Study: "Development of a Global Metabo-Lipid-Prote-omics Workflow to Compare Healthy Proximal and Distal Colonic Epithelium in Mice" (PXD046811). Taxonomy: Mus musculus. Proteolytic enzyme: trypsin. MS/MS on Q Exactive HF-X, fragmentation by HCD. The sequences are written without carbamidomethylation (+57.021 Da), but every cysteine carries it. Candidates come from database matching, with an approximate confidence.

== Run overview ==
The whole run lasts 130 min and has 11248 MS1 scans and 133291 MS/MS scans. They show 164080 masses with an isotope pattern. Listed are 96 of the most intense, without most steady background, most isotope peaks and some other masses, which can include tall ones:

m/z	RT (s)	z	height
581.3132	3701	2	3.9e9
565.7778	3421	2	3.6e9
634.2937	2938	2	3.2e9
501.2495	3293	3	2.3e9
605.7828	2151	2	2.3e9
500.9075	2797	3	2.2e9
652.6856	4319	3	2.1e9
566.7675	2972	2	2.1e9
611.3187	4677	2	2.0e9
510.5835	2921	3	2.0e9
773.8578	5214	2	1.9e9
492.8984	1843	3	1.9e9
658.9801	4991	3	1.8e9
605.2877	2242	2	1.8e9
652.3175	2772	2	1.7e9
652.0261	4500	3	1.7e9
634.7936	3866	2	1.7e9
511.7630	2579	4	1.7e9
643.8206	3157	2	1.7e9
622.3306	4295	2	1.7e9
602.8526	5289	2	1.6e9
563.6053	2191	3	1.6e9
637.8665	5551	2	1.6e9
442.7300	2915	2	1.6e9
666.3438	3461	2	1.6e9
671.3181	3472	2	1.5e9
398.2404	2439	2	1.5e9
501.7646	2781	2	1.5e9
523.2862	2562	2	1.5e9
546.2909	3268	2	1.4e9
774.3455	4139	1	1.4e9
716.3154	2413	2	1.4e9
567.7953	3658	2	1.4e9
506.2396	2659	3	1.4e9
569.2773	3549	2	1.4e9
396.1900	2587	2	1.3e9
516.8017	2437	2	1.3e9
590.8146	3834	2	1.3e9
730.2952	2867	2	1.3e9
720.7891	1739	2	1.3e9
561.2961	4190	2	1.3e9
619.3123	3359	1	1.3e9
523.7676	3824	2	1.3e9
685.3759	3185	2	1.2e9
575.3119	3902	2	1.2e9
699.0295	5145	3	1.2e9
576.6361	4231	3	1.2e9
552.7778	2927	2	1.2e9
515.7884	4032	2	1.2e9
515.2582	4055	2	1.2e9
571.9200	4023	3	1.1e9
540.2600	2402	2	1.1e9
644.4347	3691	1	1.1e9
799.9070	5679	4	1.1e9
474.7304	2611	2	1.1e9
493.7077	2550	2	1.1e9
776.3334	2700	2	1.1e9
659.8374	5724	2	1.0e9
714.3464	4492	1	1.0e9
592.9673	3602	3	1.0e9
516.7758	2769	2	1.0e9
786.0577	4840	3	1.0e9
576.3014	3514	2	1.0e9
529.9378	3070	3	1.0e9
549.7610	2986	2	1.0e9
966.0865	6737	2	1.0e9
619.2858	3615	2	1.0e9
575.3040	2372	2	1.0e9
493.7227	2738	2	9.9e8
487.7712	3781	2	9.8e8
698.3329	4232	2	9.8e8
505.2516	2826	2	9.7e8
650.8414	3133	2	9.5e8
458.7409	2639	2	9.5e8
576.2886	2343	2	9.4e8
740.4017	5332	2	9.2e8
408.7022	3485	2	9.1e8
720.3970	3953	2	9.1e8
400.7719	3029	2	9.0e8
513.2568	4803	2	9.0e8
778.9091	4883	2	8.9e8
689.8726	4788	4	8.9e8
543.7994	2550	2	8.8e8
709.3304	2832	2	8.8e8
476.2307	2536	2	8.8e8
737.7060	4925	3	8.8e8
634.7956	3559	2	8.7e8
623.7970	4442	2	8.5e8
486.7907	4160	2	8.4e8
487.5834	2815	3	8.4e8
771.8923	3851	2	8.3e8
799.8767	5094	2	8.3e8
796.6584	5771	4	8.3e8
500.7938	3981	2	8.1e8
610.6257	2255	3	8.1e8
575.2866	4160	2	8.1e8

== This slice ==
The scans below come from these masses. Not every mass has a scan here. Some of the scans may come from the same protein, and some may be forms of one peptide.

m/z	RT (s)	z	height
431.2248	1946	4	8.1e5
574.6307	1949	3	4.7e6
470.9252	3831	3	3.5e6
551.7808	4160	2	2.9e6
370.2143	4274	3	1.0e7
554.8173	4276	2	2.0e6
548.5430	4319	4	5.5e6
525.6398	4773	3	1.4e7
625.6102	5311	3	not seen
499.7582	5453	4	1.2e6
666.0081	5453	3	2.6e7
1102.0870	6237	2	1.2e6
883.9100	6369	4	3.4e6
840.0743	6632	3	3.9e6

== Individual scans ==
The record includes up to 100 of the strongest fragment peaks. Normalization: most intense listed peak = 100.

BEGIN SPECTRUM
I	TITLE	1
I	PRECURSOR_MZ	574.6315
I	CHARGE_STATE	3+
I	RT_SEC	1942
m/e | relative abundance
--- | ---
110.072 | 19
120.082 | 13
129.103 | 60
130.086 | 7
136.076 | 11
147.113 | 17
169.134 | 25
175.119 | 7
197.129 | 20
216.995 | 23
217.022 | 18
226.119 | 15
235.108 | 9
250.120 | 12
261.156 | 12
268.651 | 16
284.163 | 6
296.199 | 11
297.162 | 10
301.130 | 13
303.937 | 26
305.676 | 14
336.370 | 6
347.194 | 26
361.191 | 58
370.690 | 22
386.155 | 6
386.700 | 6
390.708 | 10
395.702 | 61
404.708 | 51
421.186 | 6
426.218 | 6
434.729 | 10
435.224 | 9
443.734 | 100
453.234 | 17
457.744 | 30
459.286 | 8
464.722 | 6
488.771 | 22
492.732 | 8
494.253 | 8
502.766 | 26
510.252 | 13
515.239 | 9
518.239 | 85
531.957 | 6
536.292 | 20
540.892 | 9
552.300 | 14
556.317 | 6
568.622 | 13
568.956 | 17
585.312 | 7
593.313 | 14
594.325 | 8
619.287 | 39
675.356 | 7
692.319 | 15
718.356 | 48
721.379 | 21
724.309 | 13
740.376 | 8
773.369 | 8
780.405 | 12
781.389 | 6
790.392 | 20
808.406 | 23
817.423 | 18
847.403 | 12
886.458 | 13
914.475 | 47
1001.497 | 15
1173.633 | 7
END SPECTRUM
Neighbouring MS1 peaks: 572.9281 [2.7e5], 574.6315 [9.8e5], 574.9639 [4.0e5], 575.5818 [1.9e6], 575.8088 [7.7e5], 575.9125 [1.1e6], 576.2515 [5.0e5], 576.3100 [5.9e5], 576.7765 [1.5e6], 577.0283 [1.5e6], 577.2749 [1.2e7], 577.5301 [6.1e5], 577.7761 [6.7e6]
Peptide: RELHGQSPVVTPCNK (confident, 99%)
From: Cleavage and polyadenylation specificity factor subunit 6 (Cpsf6, Q6NVF9)
Peak assignments:
110.072: H immonium
129.103: y1-H2O
130.086: y1-NH3
147.113: y1
169.134: int(PV-CO)
197.129: int(PV)
261.156: y2
268.651: b4(2+)
284.163: int(SPV)
296.199: int(PVV)
297.162: b5(2+)
361.191: b6(2+)
395.702: b7-H2O(2+)
404.708: b7(2+)
421.186: y3
453.234: b8(2+)
457.744: y8(2+)
494.253: b9-NH3(2+)
502.766: b9(2+)
518.239: y4
536.292: b4
552.300: b10(2+)
568.622: precursor-H2O(3+)
568.956: precursor-NH3(3+)
593.313: b5
619.287: y5
718.356: y6
721.379: b6
790.392: b7-H2O
808.406: b7
817.423: y7
914.475: y8
1001.497: y9

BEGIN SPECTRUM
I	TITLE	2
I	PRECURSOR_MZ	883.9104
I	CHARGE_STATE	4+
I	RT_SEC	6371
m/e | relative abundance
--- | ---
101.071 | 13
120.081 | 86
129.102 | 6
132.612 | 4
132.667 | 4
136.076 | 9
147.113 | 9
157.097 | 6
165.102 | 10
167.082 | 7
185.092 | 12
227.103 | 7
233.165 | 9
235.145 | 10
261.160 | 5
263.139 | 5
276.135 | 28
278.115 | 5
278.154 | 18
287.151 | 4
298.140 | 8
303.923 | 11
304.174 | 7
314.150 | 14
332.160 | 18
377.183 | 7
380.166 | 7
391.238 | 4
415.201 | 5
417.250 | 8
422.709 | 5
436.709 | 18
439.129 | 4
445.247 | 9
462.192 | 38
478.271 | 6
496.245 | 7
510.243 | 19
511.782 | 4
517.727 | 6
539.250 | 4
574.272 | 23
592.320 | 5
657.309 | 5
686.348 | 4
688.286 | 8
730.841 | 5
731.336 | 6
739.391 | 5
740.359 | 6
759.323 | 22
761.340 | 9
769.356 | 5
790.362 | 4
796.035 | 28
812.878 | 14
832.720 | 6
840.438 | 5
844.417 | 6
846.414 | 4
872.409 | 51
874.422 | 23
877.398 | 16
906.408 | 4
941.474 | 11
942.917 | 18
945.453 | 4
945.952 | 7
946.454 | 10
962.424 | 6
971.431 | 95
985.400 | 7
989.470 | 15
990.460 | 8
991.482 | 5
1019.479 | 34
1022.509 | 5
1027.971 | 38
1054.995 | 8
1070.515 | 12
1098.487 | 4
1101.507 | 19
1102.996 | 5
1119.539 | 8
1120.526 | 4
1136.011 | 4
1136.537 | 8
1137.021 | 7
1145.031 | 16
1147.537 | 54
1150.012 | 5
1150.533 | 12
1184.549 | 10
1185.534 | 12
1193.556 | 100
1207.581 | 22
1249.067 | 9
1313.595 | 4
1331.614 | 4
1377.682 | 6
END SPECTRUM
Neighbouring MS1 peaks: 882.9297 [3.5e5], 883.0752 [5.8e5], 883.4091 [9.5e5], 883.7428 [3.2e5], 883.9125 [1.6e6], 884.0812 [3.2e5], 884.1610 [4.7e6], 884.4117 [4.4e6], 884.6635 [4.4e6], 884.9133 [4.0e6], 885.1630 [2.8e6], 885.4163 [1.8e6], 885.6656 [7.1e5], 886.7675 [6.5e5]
Peptide: unassigned

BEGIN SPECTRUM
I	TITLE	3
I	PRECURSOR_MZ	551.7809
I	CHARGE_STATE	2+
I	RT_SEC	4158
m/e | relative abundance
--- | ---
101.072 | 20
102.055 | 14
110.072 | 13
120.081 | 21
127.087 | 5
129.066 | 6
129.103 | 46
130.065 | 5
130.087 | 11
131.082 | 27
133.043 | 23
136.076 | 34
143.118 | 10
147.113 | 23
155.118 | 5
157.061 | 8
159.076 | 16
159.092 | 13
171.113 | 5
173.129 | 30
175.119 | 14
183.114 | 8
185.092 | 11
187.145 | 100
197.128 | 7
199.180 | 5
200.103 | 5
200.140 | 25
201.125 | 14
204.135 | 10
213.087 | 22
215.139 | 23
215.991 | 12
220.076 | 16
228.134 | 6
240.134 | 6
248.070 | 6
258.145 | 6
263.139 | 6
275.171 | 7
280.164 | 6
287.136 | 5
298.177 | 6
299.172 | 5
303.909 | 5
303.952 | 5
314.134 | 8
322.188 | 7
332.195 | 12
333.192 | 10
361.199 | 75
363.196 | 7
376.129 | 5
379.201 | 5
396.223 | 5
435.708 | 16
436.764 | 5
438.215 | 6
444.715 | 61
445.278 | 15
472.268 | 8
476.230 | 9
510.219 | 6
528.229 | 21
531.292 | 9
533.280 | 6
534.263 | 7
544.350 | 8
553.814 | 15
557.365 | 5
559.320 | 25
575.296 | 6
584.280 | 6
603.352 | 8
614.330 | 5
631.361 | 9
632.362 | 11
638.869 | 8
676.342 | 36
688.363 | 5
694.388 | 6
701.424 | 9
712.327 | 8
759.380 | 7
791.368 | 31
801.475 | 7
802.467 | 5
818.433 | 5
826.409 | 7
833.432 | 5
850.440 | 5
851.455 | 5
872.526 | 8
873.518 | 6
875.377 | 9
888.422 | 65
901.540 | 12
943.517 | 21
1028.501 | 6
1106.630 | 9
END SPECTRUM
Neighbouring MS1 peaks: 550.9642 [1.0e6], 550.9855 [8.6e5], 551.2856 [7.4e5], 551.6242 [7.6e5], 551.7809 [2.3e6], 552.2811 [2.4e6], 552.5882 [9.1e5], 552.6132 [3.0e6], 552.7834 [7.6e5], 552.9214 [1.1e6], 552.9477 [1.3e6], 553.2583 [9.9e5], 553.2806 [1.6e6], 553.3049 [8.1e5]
Peptide: TLPDTVDWR (confident, 99%)
From: Cathepsin S (Ctss, O70370)
Peak assignments:
159.092: W immonium
175.119: y1
187.145: a2
197.128: b2-H2O
215.139: b2
314.134: int(PDT)
361.199: y2
435.708: y7-H2O(2+)
444.715: y7(2+)
476.230: y3
528.229: int(PDTVD)
575.296: y4
676.342: y5
791.368: y6
888.422: y7

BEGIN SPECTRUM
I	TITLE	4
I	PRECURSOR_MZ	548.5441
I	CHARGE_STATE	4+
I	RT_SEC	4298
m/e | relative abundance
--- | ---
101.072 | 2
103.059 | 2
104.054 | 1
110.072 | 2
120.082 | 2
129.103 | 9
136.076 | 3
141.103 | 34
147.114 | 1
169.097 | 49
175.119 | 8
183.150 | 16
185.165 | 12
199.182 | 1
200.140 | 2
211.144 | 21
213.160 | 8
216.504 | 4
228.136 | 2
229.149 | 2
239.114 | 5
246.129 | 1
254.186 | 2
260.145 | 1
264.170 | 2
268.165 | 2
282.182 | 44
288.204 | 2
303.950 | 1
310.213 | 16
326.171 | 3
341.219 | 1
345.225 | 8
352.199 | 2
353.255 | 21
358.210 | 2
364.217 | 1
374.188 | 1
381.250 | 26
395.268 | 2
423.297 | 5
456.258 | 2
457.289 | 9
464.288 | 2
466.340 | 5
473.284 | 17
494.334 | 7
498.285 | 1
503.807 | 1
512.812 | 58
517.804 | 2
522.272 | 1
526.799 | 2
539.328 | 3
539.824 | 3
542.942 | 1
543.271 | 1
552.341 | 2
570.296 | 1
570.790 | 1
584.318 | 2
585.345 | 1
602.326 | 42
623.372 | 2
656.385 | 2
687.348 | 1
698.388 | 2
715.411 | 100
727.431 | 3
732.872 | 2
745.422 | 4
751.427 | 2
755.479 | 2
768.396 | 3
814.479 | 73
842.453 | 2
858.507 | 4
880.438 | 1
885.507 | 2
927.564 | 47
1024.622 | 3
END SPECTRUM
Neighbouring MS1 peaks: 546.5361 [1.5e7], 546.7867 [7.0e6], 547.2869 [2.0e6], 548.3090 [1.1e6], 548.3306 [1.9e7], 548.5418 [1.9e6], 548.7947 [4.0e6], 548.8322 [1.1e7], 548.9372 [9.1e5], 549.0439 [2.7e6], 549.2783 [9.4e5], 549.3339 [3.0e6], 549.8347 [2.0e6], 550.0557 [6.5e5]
Peptide: MKNPFAHLAEPLDAAQPGKR (fairly confident, 90%)
From: Cytoplasmic aconitate hydratase (Aco1, P28271)
Peak assignments:
101.072: Q immonium
104.054: M immonium
110.072: H immonium
120.082: F immonium
175.119: y1
229.149: y4(2+)
260.145: b2
364.217: y7(2+)
374.188: b3
457.289: y4
526.799: y10(2+)
570.296: b10(2+)
585.345: y5
656.385: y6
727.431: y7
732.872: b13(2+)
768.396: b14(2+)
842.453: y8
Probable second peptide in the scan: APLVLEQGLR, charge 2, m/z 548.33; its peaks: b2 169.097, b3 282.182, y2 288.204, y3 345.225, b4 381.250, y4 473.284, b5 494.334, y5 602.326, y6 715.411, y7 814.479, y8 927.564, y9 1024.622

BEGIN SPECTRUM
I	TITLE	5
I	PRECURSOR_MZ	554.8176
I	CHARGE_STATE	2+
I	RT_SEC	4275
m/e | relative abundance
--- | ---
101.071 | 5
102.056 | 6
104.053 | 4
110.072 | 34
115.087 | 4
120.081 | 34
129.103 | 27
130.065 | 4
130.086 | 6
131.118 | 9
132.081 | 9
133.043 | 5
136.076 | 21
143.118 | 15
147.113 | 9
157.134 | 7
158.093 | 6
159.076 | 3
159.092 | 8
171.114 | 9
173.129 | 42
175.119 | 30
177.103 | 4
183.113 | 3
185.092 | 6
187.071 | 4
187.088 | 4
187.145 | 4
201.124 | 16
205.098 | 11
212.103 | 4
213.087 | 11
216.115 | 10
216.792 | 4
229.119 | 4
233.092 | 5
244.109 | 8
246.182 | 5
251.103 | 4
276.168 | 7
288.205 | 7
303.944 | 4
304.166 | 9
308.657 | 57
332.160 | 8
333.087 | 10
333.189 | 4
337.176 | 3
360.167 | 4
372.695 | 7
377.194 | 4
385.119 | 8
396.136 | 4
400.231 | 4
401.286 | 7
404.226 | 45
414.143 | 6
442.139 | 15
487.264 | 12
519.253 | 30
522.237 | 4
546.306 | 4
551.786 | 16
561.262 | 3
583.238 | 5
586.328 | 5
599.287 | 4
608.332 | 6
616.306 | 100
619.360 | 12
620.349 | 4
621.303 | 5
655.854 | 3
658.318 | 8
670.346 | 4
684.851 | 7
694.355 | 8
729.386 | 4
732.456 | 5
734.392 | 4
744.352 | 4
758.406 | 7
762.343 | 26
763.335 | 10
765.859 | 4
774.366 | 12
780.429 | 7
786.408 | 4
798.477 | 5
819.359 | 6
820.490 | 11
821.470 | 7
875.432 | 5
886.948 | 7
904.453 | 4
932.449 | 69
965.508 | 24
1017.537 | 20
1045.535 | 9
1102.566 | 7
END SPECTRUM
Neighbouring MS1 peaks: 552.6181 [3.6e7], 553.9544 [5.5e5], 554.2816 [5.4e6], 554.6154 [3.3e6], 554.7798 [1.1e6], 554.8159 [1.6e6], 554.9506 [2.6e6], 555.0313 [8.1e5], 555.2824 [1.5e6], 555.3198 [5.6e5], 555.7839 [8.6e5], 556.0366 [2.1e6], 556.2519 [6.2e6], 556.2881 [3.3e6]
Peptide: YGRLPFSIR (fairly confident, 90%)
From: Cytoplasmic aconitate hydratase (Aco1, P28271)
Peak assignments:
120.081: F immonium
136.076: Y immonium
158.093: y1-NH3
175.119: y1
288.205: y2
360.167: b3-NH3
377.194: b3
546.306: precursor-NH3(2+)
619.360: y5
734.392: b6
Probable second peptide in the scan: ICGDIHGQYTDLLR, charge 3, m/z 554.27; its peaks: y3 401.286, y6 780.429, y8 965.508, y9 1102.566

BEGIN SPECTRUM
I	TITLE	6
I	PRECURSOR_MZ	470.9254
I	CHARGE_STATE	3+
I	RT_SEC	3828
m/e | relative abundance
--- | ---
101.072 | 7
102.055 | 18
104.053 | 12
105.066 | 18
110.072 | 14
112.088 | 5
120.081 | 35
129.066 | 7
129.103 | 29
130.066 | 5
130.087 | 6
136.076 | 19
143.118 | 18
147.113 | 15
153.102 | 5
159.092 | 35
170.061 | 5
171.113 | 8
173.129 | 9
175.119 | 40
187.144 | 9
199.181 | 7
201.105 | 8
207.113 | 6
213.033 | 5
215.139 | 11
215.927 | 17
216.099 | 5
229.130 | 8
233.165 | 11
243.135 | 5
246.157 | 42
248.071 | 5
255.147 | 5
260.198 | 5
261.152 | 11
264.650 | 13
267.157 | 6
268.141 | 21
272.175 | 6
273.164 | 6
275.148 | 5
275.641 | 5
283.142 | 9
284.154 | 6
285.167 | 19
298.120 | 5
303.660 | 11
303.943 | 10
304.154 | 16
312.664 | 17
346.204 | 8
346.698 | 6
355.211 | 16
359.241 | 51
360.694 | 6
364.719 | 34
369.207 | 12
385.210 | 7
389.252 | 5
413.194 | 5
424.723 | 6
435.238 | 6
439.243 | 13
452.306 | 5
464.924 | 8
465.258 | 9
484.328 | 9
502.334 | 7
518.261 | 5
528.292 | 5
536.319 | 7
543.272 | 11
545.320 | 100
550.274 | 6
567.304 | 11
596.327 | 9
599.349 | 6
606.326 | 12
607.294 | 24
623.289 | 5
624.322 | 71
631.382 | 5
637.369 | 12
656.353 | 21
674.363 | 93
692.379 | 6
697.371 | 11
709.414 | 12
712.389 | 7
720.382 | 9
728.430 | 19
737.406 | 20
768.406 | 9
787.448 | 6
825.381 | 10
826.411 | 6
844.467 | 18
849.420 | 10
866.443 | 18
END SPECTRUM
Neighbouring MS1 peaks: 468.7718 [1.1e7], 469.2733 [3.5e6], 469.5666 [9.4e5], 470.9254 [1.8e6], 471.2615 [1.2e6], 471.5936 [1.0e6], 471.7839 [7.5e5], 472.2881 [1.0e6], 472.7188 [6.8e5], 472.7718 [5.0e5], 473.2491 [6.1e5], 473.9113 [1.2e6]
Peptide: QRPGQGLEWIAR (confident, 99%)
From: Immunoglobulin heavy variable 1-76 (Ighv1-76, A0A0G2JFE9)
Peak assignments:
101.072: a1
102.055: E immonium
112.088: R-NH3 immonium
143.118: int(GL-CO)
159.092: W immonium
171.113: int(GL)
175.119: y1
215.139: int(LE-CO)
229.130: y2-NH3
243.135: int(LE)
246.157: y2
264.650: y4-NH3(2+)
267.157: b2-H2O
268.141: b2-NH3
273.164: y4(2+)
275.148: b5-H2O(2+)
275.641: b5-NH3(2+)
283.142: int(PGQ)
284.154: b5(2+)
285.167: b2
303.660: b6-H2O(2+)
304.154: b6-NH3(2+)
312.664: b6(2+)
359.241: y3
360.694: b7-NH3(2+)
369.207: b7(2+)
424.723: b8-H2O(2+)
439.243: b4
464.924: precursor-H2O(3+)
465.258: precursor-H2O(3+) iso1
528.292: y4-NH3
545.320: y4
550.274: b5-NH3
567.304: b5
596.327: a6
607.294: b6-NH3
624.322: b6
656.353: y5-H2O
674.363: y5
709.414: a7
720.382: b7-NH3
737.406: b7
787.448: y6
844.467: y7
849.420: b8-NH3
866.443: b8
Probable second peptide in the scan: SSMTFLTR, charge 2, m/z 471.74; its peaks: y3 389.252, y4 536.319, y5 637.369, y6 768.406

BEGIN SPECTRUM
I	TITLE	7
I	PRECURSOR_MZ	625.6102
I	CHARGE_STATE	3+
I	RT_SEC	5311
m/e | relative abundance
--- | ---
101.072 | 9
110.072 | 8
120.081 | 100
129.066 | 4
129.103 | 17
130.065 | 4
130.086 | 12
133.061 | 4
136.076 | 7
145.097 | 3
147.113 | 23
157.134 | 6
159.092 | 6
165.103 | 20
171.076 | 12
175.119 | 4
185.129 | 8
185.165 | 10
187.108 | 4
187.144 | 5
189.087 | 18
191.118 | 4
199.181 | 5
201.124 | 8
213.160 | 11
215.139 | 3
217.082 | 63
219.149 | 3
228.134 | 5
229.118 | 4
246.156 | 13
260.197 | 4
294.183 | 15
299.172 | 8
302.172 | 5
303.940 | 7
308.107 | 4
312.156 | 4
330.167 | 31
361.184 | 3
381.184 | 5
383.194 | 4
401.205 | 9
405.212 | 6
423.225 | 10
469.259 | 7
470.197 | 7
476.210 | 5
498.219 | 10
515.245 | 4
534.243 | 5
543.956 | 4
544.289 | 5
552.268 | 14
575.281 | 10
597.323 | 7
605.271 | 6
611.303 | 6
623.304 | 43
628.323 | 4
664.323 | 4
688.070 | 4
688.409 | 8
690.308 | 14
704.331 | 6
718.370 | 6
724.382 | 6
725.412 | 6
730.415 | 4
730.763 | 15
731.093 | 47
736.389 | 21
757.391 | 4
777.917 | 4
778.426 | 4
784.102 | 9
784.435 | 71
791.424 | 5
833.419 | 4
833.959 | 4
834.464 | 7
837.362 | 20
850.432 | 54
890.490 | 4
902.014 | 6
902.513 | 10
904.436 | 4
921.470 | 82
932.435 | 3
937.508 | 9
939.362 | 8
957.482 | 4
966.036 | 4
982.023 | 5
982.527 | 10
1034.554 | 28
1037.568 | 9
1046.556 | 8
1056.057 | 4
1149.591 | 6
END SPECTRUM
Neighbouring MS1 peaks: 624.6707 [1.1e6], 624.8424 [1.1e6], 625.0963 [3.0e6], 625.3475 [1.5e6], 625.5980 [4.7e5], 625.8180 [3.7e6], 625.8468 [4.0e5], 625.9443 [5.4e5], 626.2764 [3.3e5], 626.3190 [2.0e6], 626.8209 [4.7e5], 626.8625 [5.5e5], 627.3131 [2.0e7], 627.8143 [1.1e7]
Peptide: GVHSPWCDVFDVDDAR (confident, 99%)
From: Multiple inositol polyphosphate phosphatase 1 (Minpp1, Q9Z2L6)
Peak assignments:
110.072: H immonium
120.081: F immonium
129.103: a2
159.092: W immonium
175.119: y1
246.156: y2
361.184: y3
381.184: b4
470.197: b8(2+)
476.210: y4
575.281: y5
664.323: b6
690.308: y6
837.362: y7
939.362: b8
Probable second peptide in the scan: TDIANLAEEFK, charge 2, m/z 625.82; its peaks: y1 147.113, b2 217.082, y2 294.183, b3 330.167, b4 401.205, y3 423.225, b5 515.245, y4 552.268, y5 623.304, y6 736.389, y7 850.432, y8 921.470, y9 1034.554

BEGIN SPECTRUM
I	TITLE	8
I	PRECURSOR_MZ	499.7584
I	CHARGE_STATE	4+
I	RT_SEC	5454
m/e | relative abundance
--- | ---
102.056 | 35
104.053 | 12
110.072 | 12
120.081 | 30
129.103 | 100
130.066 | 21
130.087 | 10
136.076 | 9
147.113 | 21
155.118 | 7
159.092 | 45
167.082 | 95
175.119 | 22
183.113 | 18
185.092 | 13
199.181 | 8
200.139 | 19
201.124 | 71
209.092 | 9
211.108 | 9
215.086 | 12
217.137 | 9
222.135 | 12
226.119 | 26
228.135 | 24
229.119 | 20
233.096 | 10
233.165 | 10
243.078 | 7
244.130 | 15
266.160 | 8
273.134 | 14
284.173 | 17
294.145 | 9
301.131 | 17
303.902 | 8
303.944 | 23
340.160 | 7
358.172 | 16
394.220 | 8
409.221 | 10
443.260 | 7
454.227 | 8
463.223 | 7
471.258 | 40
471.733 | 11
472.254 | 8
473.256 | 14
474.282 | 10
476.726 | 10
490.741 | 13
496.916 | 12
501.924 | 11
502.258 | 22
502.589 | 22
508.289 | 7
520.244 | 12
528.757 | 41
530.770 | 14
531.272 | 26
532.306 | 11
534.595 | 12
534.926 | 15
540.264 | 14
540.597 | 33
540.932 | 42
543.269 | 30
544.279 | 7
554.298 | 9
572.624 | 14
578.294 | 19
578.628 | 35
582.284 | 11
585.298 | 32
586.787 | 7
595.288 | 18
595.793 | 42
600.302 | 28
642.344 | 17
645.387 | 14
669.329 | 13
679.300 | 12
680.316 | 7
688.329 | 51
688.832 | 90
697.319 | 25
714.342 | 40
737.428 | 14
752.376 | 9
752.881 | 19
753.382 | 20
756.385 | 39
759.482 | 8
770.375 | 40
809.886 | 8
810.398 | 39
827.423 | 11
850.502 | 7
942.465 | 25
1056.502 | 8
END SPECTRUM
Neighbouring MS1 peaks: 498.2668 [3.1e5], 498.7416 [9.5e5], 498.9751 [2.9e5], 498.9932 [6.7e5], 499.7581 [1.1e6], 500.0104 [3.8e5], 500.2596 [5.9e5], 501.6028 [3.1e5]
Peptide: KNDIENILNWNVMQHK (confident, 99%)
From: Cytoplasmic aconitate hydratase (Aco1, P28271)
Peak assignments:
102.056: E immonium
104.053: M immonium
110.072: H immonium
129.103: y1-H2O
130.087: y1-NH3
147.113: y1
159.092: W immonium
226.119: b2-NH3
266.160: y2-H2O
284.173: y2
340.160: b3-H2O
358.172: b3
394.220: y3-H2O
443.260: a4
454.227: b4-NH3
463.223: y7-NH3(2+)
471.258: b4
471.733: y7(2+)
520.244: y8-NH3(2+)
528.757: y8(2+)
543.269: y4
582.284: b5-H2O
585.298: y9(2+)
600.302: b5
642.344: y5
669.329: b11-NH3(2+)
697.319: b6-NH3
714.342: b6
756.385: y6
810.398: b7-NH3
827.423: b7
942.465: y7
1056.502: y8

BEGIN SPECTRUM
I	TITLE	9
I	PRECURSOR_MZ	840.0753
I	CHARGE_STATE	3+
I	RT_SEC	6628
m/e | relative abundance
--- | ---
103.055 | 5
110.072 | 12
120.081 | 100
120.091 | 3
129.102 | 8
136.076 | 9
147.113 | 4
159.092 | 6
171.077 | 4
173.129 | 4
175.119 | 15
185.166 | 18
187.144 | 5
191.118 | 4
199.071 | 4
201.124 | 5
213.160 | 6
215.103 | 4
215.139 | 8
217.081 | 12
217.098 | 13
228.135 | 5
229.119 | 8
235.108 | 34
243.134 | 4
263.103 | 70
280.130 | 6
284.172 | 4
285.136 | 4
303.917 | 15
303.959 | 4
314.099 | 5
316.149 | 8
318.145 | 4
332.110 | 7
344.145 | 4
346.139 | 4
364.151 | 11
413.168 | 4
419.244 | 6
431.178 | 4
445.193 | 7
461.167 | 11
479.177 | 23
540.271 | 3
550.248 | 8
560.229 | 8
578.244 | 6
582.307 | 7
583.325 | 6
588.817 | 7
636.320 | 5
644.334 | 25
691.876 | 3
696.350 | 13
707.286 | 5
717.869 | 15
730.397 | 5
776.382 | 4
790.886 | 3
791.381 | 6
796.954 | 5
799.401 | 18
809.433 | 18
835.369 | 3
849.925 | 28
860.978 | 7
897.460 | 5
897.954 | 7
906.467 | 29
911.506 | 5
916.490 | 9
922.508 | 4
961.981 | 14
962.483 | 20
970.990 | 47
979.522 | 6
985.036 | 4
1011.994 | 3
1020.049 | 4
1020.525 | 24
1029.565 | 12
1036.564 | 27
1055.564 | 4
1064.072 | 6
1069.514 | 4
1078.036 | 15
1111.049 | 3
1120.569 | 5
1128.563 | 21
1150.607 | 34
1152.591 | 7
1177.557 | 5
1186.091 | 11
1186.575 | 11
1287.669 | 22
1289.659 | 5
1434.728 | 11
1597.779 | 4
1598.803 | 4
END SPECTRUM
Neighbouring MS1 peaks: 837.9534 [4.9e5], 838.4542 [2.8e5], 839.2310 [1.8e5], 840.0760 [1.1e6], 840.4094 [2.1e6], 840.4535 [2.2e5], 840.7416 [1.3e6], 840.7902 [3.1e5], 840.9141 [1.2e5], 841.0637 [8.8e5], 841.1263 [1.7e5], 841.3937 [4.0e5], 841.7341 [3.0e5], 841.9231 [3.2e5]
Peptide: FDTDVELTYFHNGGILNYMIR (confident, 99%)
From: Cytoplasmic aconitate hydratase (Aco1, P28271)
Peak assignments:
110.072: H immonium
120.081: F immonium
136.076: Y immonium
175.119: y1
187.144: int(LT-CO)
199.071: int(DT-H2O)
201.124: int(VE-CO)
215.103: int(DV)
215.139: int(LT)
217.081: int(DT)
228.135: int(LN)
229.119: int(VE)
235.108: a2
243.134: int(EL)
263.103: b2
285.136: int(FH)
314.099: int(DTD-H2O)
316.149: int(TDV)
332.110: int(DTD)
344.145: int(DVE)
346.139: b3-H2O
364.151: b3
419.244: y3
431.178: int(DTDV)
445.193: int(TDVE)
461.167: b4-H2O
479.177: b4
550.248: a5
560.229: b5-H2O
578.244: b5
582.307: y4
644.334: y11(2+)
696.350: y5
707.286: b6
717.869: y12(2+)
790.886: y13-NH3(2+)
791.381: y13-NH3(2+) iso1
799.401: y13(2+)
809.433: y6
849.925: y14(2+)
897.460: y15-H2O(2+)
897.954: y15-NH3(2+)
906.467: y15(2+)
922.508: y7
961.981: y16-H2O(2+)
962.483: y16-NH3(2+)
970.990: y16(2+)
1020.525: y17(2+)
1036.564: y9
1069.514: y18-NH3(2+)
1078.036: y18(2+)
1128.563: y19(2+)
1150.607: y10
1177.557: y20-NH3(2+)
1287.669: y11
1434.728: y12
1597.779: y13

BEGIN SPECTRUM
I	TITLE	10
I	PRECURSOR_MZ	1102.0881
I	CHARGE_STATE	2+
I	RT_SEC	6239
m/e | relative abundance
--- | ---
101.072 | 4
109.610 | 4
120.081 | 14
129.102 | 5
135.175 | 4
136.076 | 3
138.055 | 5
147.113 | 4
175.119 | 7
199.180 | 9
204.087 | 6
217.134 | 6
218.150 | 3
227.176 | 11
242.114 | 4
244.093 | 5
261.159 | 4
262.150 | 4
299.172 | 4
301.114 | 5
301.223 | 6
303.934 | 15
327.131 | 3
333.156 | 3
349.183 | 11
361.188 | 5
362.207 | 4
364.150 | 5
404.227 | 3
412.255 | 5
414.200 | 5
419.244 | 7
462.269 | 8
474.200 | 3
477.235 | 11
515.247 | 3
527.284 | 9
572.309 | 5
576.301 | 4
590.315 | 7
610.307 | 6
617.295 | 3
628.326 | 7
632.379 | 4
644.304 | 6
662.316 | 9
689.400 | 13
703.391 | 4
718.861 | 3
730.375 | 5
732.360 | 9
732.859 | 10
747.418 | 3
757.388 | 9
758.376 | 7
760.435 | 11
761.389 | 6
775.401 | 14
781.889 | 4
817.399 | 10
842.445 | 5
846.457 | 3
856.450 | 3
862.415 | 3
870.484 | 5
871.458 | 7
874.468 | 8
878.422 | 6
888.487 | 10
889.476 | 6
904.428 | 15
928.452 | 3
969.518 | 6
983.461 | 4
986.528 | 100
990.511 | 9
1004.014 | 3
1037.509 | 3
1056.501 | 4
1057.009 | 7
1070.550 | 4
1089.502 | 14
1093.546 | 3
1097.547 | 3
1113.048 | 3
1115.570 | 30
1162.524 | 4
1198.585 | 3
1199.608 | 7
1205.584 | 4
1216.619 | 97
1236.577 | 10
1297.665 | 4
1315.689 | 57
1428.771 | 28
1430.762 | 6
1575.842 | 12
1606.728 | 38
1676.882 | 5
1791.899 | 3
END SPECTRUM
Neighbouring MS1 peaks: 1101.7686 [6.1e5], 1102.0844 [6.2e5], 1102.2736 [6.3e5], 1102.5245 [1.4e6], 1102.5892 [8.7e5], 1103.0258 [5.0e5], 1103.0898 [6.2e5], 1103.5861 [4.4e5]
Peptide: LLGQDTFLVTEPEAGGLLSSR (confident, 99%)
From: Rho guanine nucleotide exchange factor 25 (Arhgef25, Q9CWR0)
Peak assignments:
101.072: Q immonium
120.081: F immonium
175.119: y1
199.180: a2
227.176: b2
244.093: int(QD)
261.159: int(FL)
262.150: y2
299.172: int(LGQ)
301.114: int(GQD)
349.183: y3
362.207: int(TFL)
364.150: int(DTF)
412.255: b4
414.200: int(LGQD)
462.269: y4
477.235: int(DTFL)
527.284: b5
628.326: b6
632.379: y6
689.400: y7
757.388: b7-H2O
758.376: b7-NH3
760.435: y8
775.401: b7
871.458: b8-NH3
888.487: b8
889.476: y9
986.528: y10
1115.570: y11
1216.619: y12
1297.665: b12-NH3
1315.689: y13
1428.771: y14
1575.842: y15
1676.882: y16

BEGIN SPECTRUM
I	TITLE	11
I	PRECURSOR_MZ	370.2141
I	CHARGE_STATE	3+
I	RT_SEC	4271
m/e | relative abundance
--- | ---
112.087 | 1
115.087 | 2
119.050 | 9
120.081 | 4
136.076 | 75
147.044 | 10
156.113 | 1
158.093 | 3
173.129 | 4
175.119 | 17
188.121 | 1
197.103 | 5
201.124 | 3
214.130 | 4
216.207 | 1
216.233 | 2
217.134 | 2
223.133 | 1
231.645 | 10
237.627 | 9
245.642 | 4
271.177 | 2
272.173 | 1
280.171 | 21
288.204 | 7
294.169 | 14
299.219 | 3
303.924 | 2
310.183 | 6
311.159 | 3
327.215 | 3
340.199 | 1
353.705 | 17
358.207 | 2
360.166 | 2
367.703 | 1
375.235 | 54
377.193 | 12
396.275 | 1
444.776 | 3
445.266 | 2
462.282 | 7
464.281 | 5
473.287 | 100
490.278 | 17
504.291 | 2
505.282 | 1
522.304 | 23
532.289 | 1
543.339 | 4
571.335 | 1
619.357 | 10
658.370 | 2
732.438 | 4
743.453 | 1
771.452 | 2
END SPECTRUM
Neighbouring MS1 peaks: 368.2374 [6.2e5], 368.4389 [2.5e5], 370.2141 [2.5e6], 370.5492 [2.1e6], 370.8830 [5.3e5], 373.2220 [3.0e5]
Same neutral mass as scan 5, in a different charge state and at about the same time. The peaks in common include that scan's b3, y1, y2 and y5.
Peptide: YGRLPFSIR (confident, 99%)
From: Cytoplasmic aconitate hydratase (Aco1, P28271)
Peak assignments:
112.087: R-NH3 immonium
120.081: F immonium
136.076: Y immonium
158.093: y1-NH3
173.129: int(SI-CO)
175.119: y1
188.121: y3(2+)
201.124: int(SI)
214.130: int(GR)
245.642: b4(2+)
271.177: y2-NH3
288.204: y2
294.169: b5(2+)
310.183: y5(2+)
327.215: int(GRL)
358.207: y3-NH3
360.166: b3-NH3
367.703: b6(2+)
375.235: y3
377.193: b3
444.776: y7(2+)
462.282: a4
464.281: y8-H2O(2+)
473.287: y8(2+)
490.278: b4
504.291: y4-H2O
505.282: y4-NH3
522.304: y4
619.357: y5
732.438: y6

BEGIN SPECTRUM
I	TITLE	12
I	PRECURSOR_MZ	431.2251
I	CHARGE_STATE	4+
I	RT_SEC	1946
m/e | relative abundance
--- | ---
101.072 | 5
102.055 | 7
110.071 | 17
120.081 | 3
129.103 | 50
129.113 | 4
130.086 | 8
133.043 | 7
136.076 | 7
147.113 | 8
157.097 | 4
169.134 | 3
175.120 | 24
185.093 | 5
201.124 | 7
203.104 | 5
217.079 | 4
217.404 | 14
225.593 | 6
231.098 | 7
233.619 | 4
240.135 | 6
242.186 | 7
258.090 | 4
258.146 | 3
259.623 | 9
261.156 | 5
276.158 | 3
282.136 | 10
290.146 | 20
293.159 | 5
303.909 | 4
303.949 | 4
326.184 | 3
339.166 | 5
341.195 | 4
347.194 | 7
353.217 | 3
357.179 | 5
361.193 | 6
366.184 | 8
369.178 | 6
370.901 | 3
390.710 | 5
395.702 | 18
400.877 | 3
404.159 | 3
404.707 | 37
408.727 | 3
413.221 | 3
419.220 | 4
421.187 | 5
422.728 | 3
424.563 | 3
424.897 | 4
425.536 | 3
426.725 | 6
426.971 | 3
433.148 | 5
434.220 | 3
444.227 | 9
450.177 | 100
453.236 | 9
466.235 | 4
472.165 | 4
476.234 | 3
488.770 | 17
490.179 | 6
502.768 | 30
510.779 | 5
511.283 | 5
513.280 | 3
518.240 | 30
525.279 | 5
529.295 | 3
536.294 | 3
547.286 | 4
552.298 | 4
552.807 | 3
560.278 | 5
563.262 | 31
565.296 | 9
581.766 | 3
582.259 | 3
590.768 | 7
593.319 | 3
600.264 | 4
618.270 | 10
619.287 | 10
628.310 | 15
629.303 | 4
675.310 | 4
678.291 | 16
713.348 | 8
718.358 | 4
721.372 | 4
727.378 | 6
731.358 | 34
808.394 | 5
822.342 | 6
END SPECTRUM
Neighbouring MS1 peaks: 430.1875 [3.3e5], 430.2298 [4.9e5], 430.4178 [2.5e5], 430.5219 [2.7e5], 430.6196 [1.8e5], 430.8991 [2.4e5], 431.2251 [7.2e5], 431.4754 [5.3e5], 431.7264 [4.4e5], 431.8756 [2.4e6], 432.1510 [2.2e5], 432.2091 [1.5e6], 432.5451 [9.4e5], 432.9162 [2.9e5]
Same neutral mass as scan 1, in a different charge state and at about the same time. Recurring here: that scan's b9(2+), b10(2+), y1, y2, y3, y4, y5 and y6.
Peptide: RELHGQSPVVTPCNK (confident, 99%)
From: Cleavage and polyadenylation specificity factor subunit 6 (Cpsf6, Q6NVF9)
Peak assignments:
101.072: Q immonium
102.055: E immonium
110.071: H immonium
129.103: y1-H2O
129.113: a1
130.086: y1-NH3
133.043: C(cam) immonium
147.113: y1
259.623: y4(2+)
261.156: y2
361.193: b6(2+)
395.702: b7-H2O(2+)
404.159: y3-NH3
404.707: b7(2+)
421.187: y3
426.725: precursor-H2O(4+)
426.971: precursor-NH3(4+)
444.227: b8-H2O(2+)
453.236: b8(2+)
502.768: b9(2+)
518.240: y4
536.294: b4
552.298: b10(2+)
565.296: y10(2+)
593.319: b5
619.287: y5
718.358: y6
721.372: b6
731.358: b13(2+)
808.394: b7

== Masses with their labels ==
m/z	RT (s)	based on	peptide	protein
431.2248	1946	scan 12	RELHGQSPVVTPCNK	Cpsf6
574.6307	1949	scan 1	RELHGQSPVVTPCNK	Cpsf6
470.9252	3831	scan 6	QRPGQGLEWIAR	Ighv1-76
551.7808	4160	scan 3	TLPDTVDWR	Ctss
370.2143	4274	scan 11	YGRLPFSIR	Aco1
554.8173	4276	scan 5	YGRLPFSIR	Aco1
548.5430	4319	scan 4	MKNPFAHLAEPLDAAQPGKR	Aco1
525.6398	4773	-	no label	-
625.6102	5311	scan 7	GVHSPWCDVFDVDDAR	Minpp1
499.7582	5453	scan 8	KNDIENILNWNVMQHK	Aco1
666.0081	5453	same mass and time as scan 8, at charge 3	KNDIENILNWNVMQHK	Aco1
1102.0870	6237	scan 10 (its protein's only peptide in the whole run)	LLGQDTFLVTEPEAGGLLSSR	Arhgef25 (rests on one peptide)
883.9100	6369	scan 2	no label	-
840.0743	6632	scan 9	FDTDVELTYFHNGGILNYMIR	Aco1

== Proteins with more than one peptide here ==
- Scans 4, 5, 8, 9 and 11: 4 peptides of Cytoplasmic aconitate hydratase (Aco1, P28271). These scans cover residues 1-20, 32-40, 57-72 and 865-885 of its 889 residues.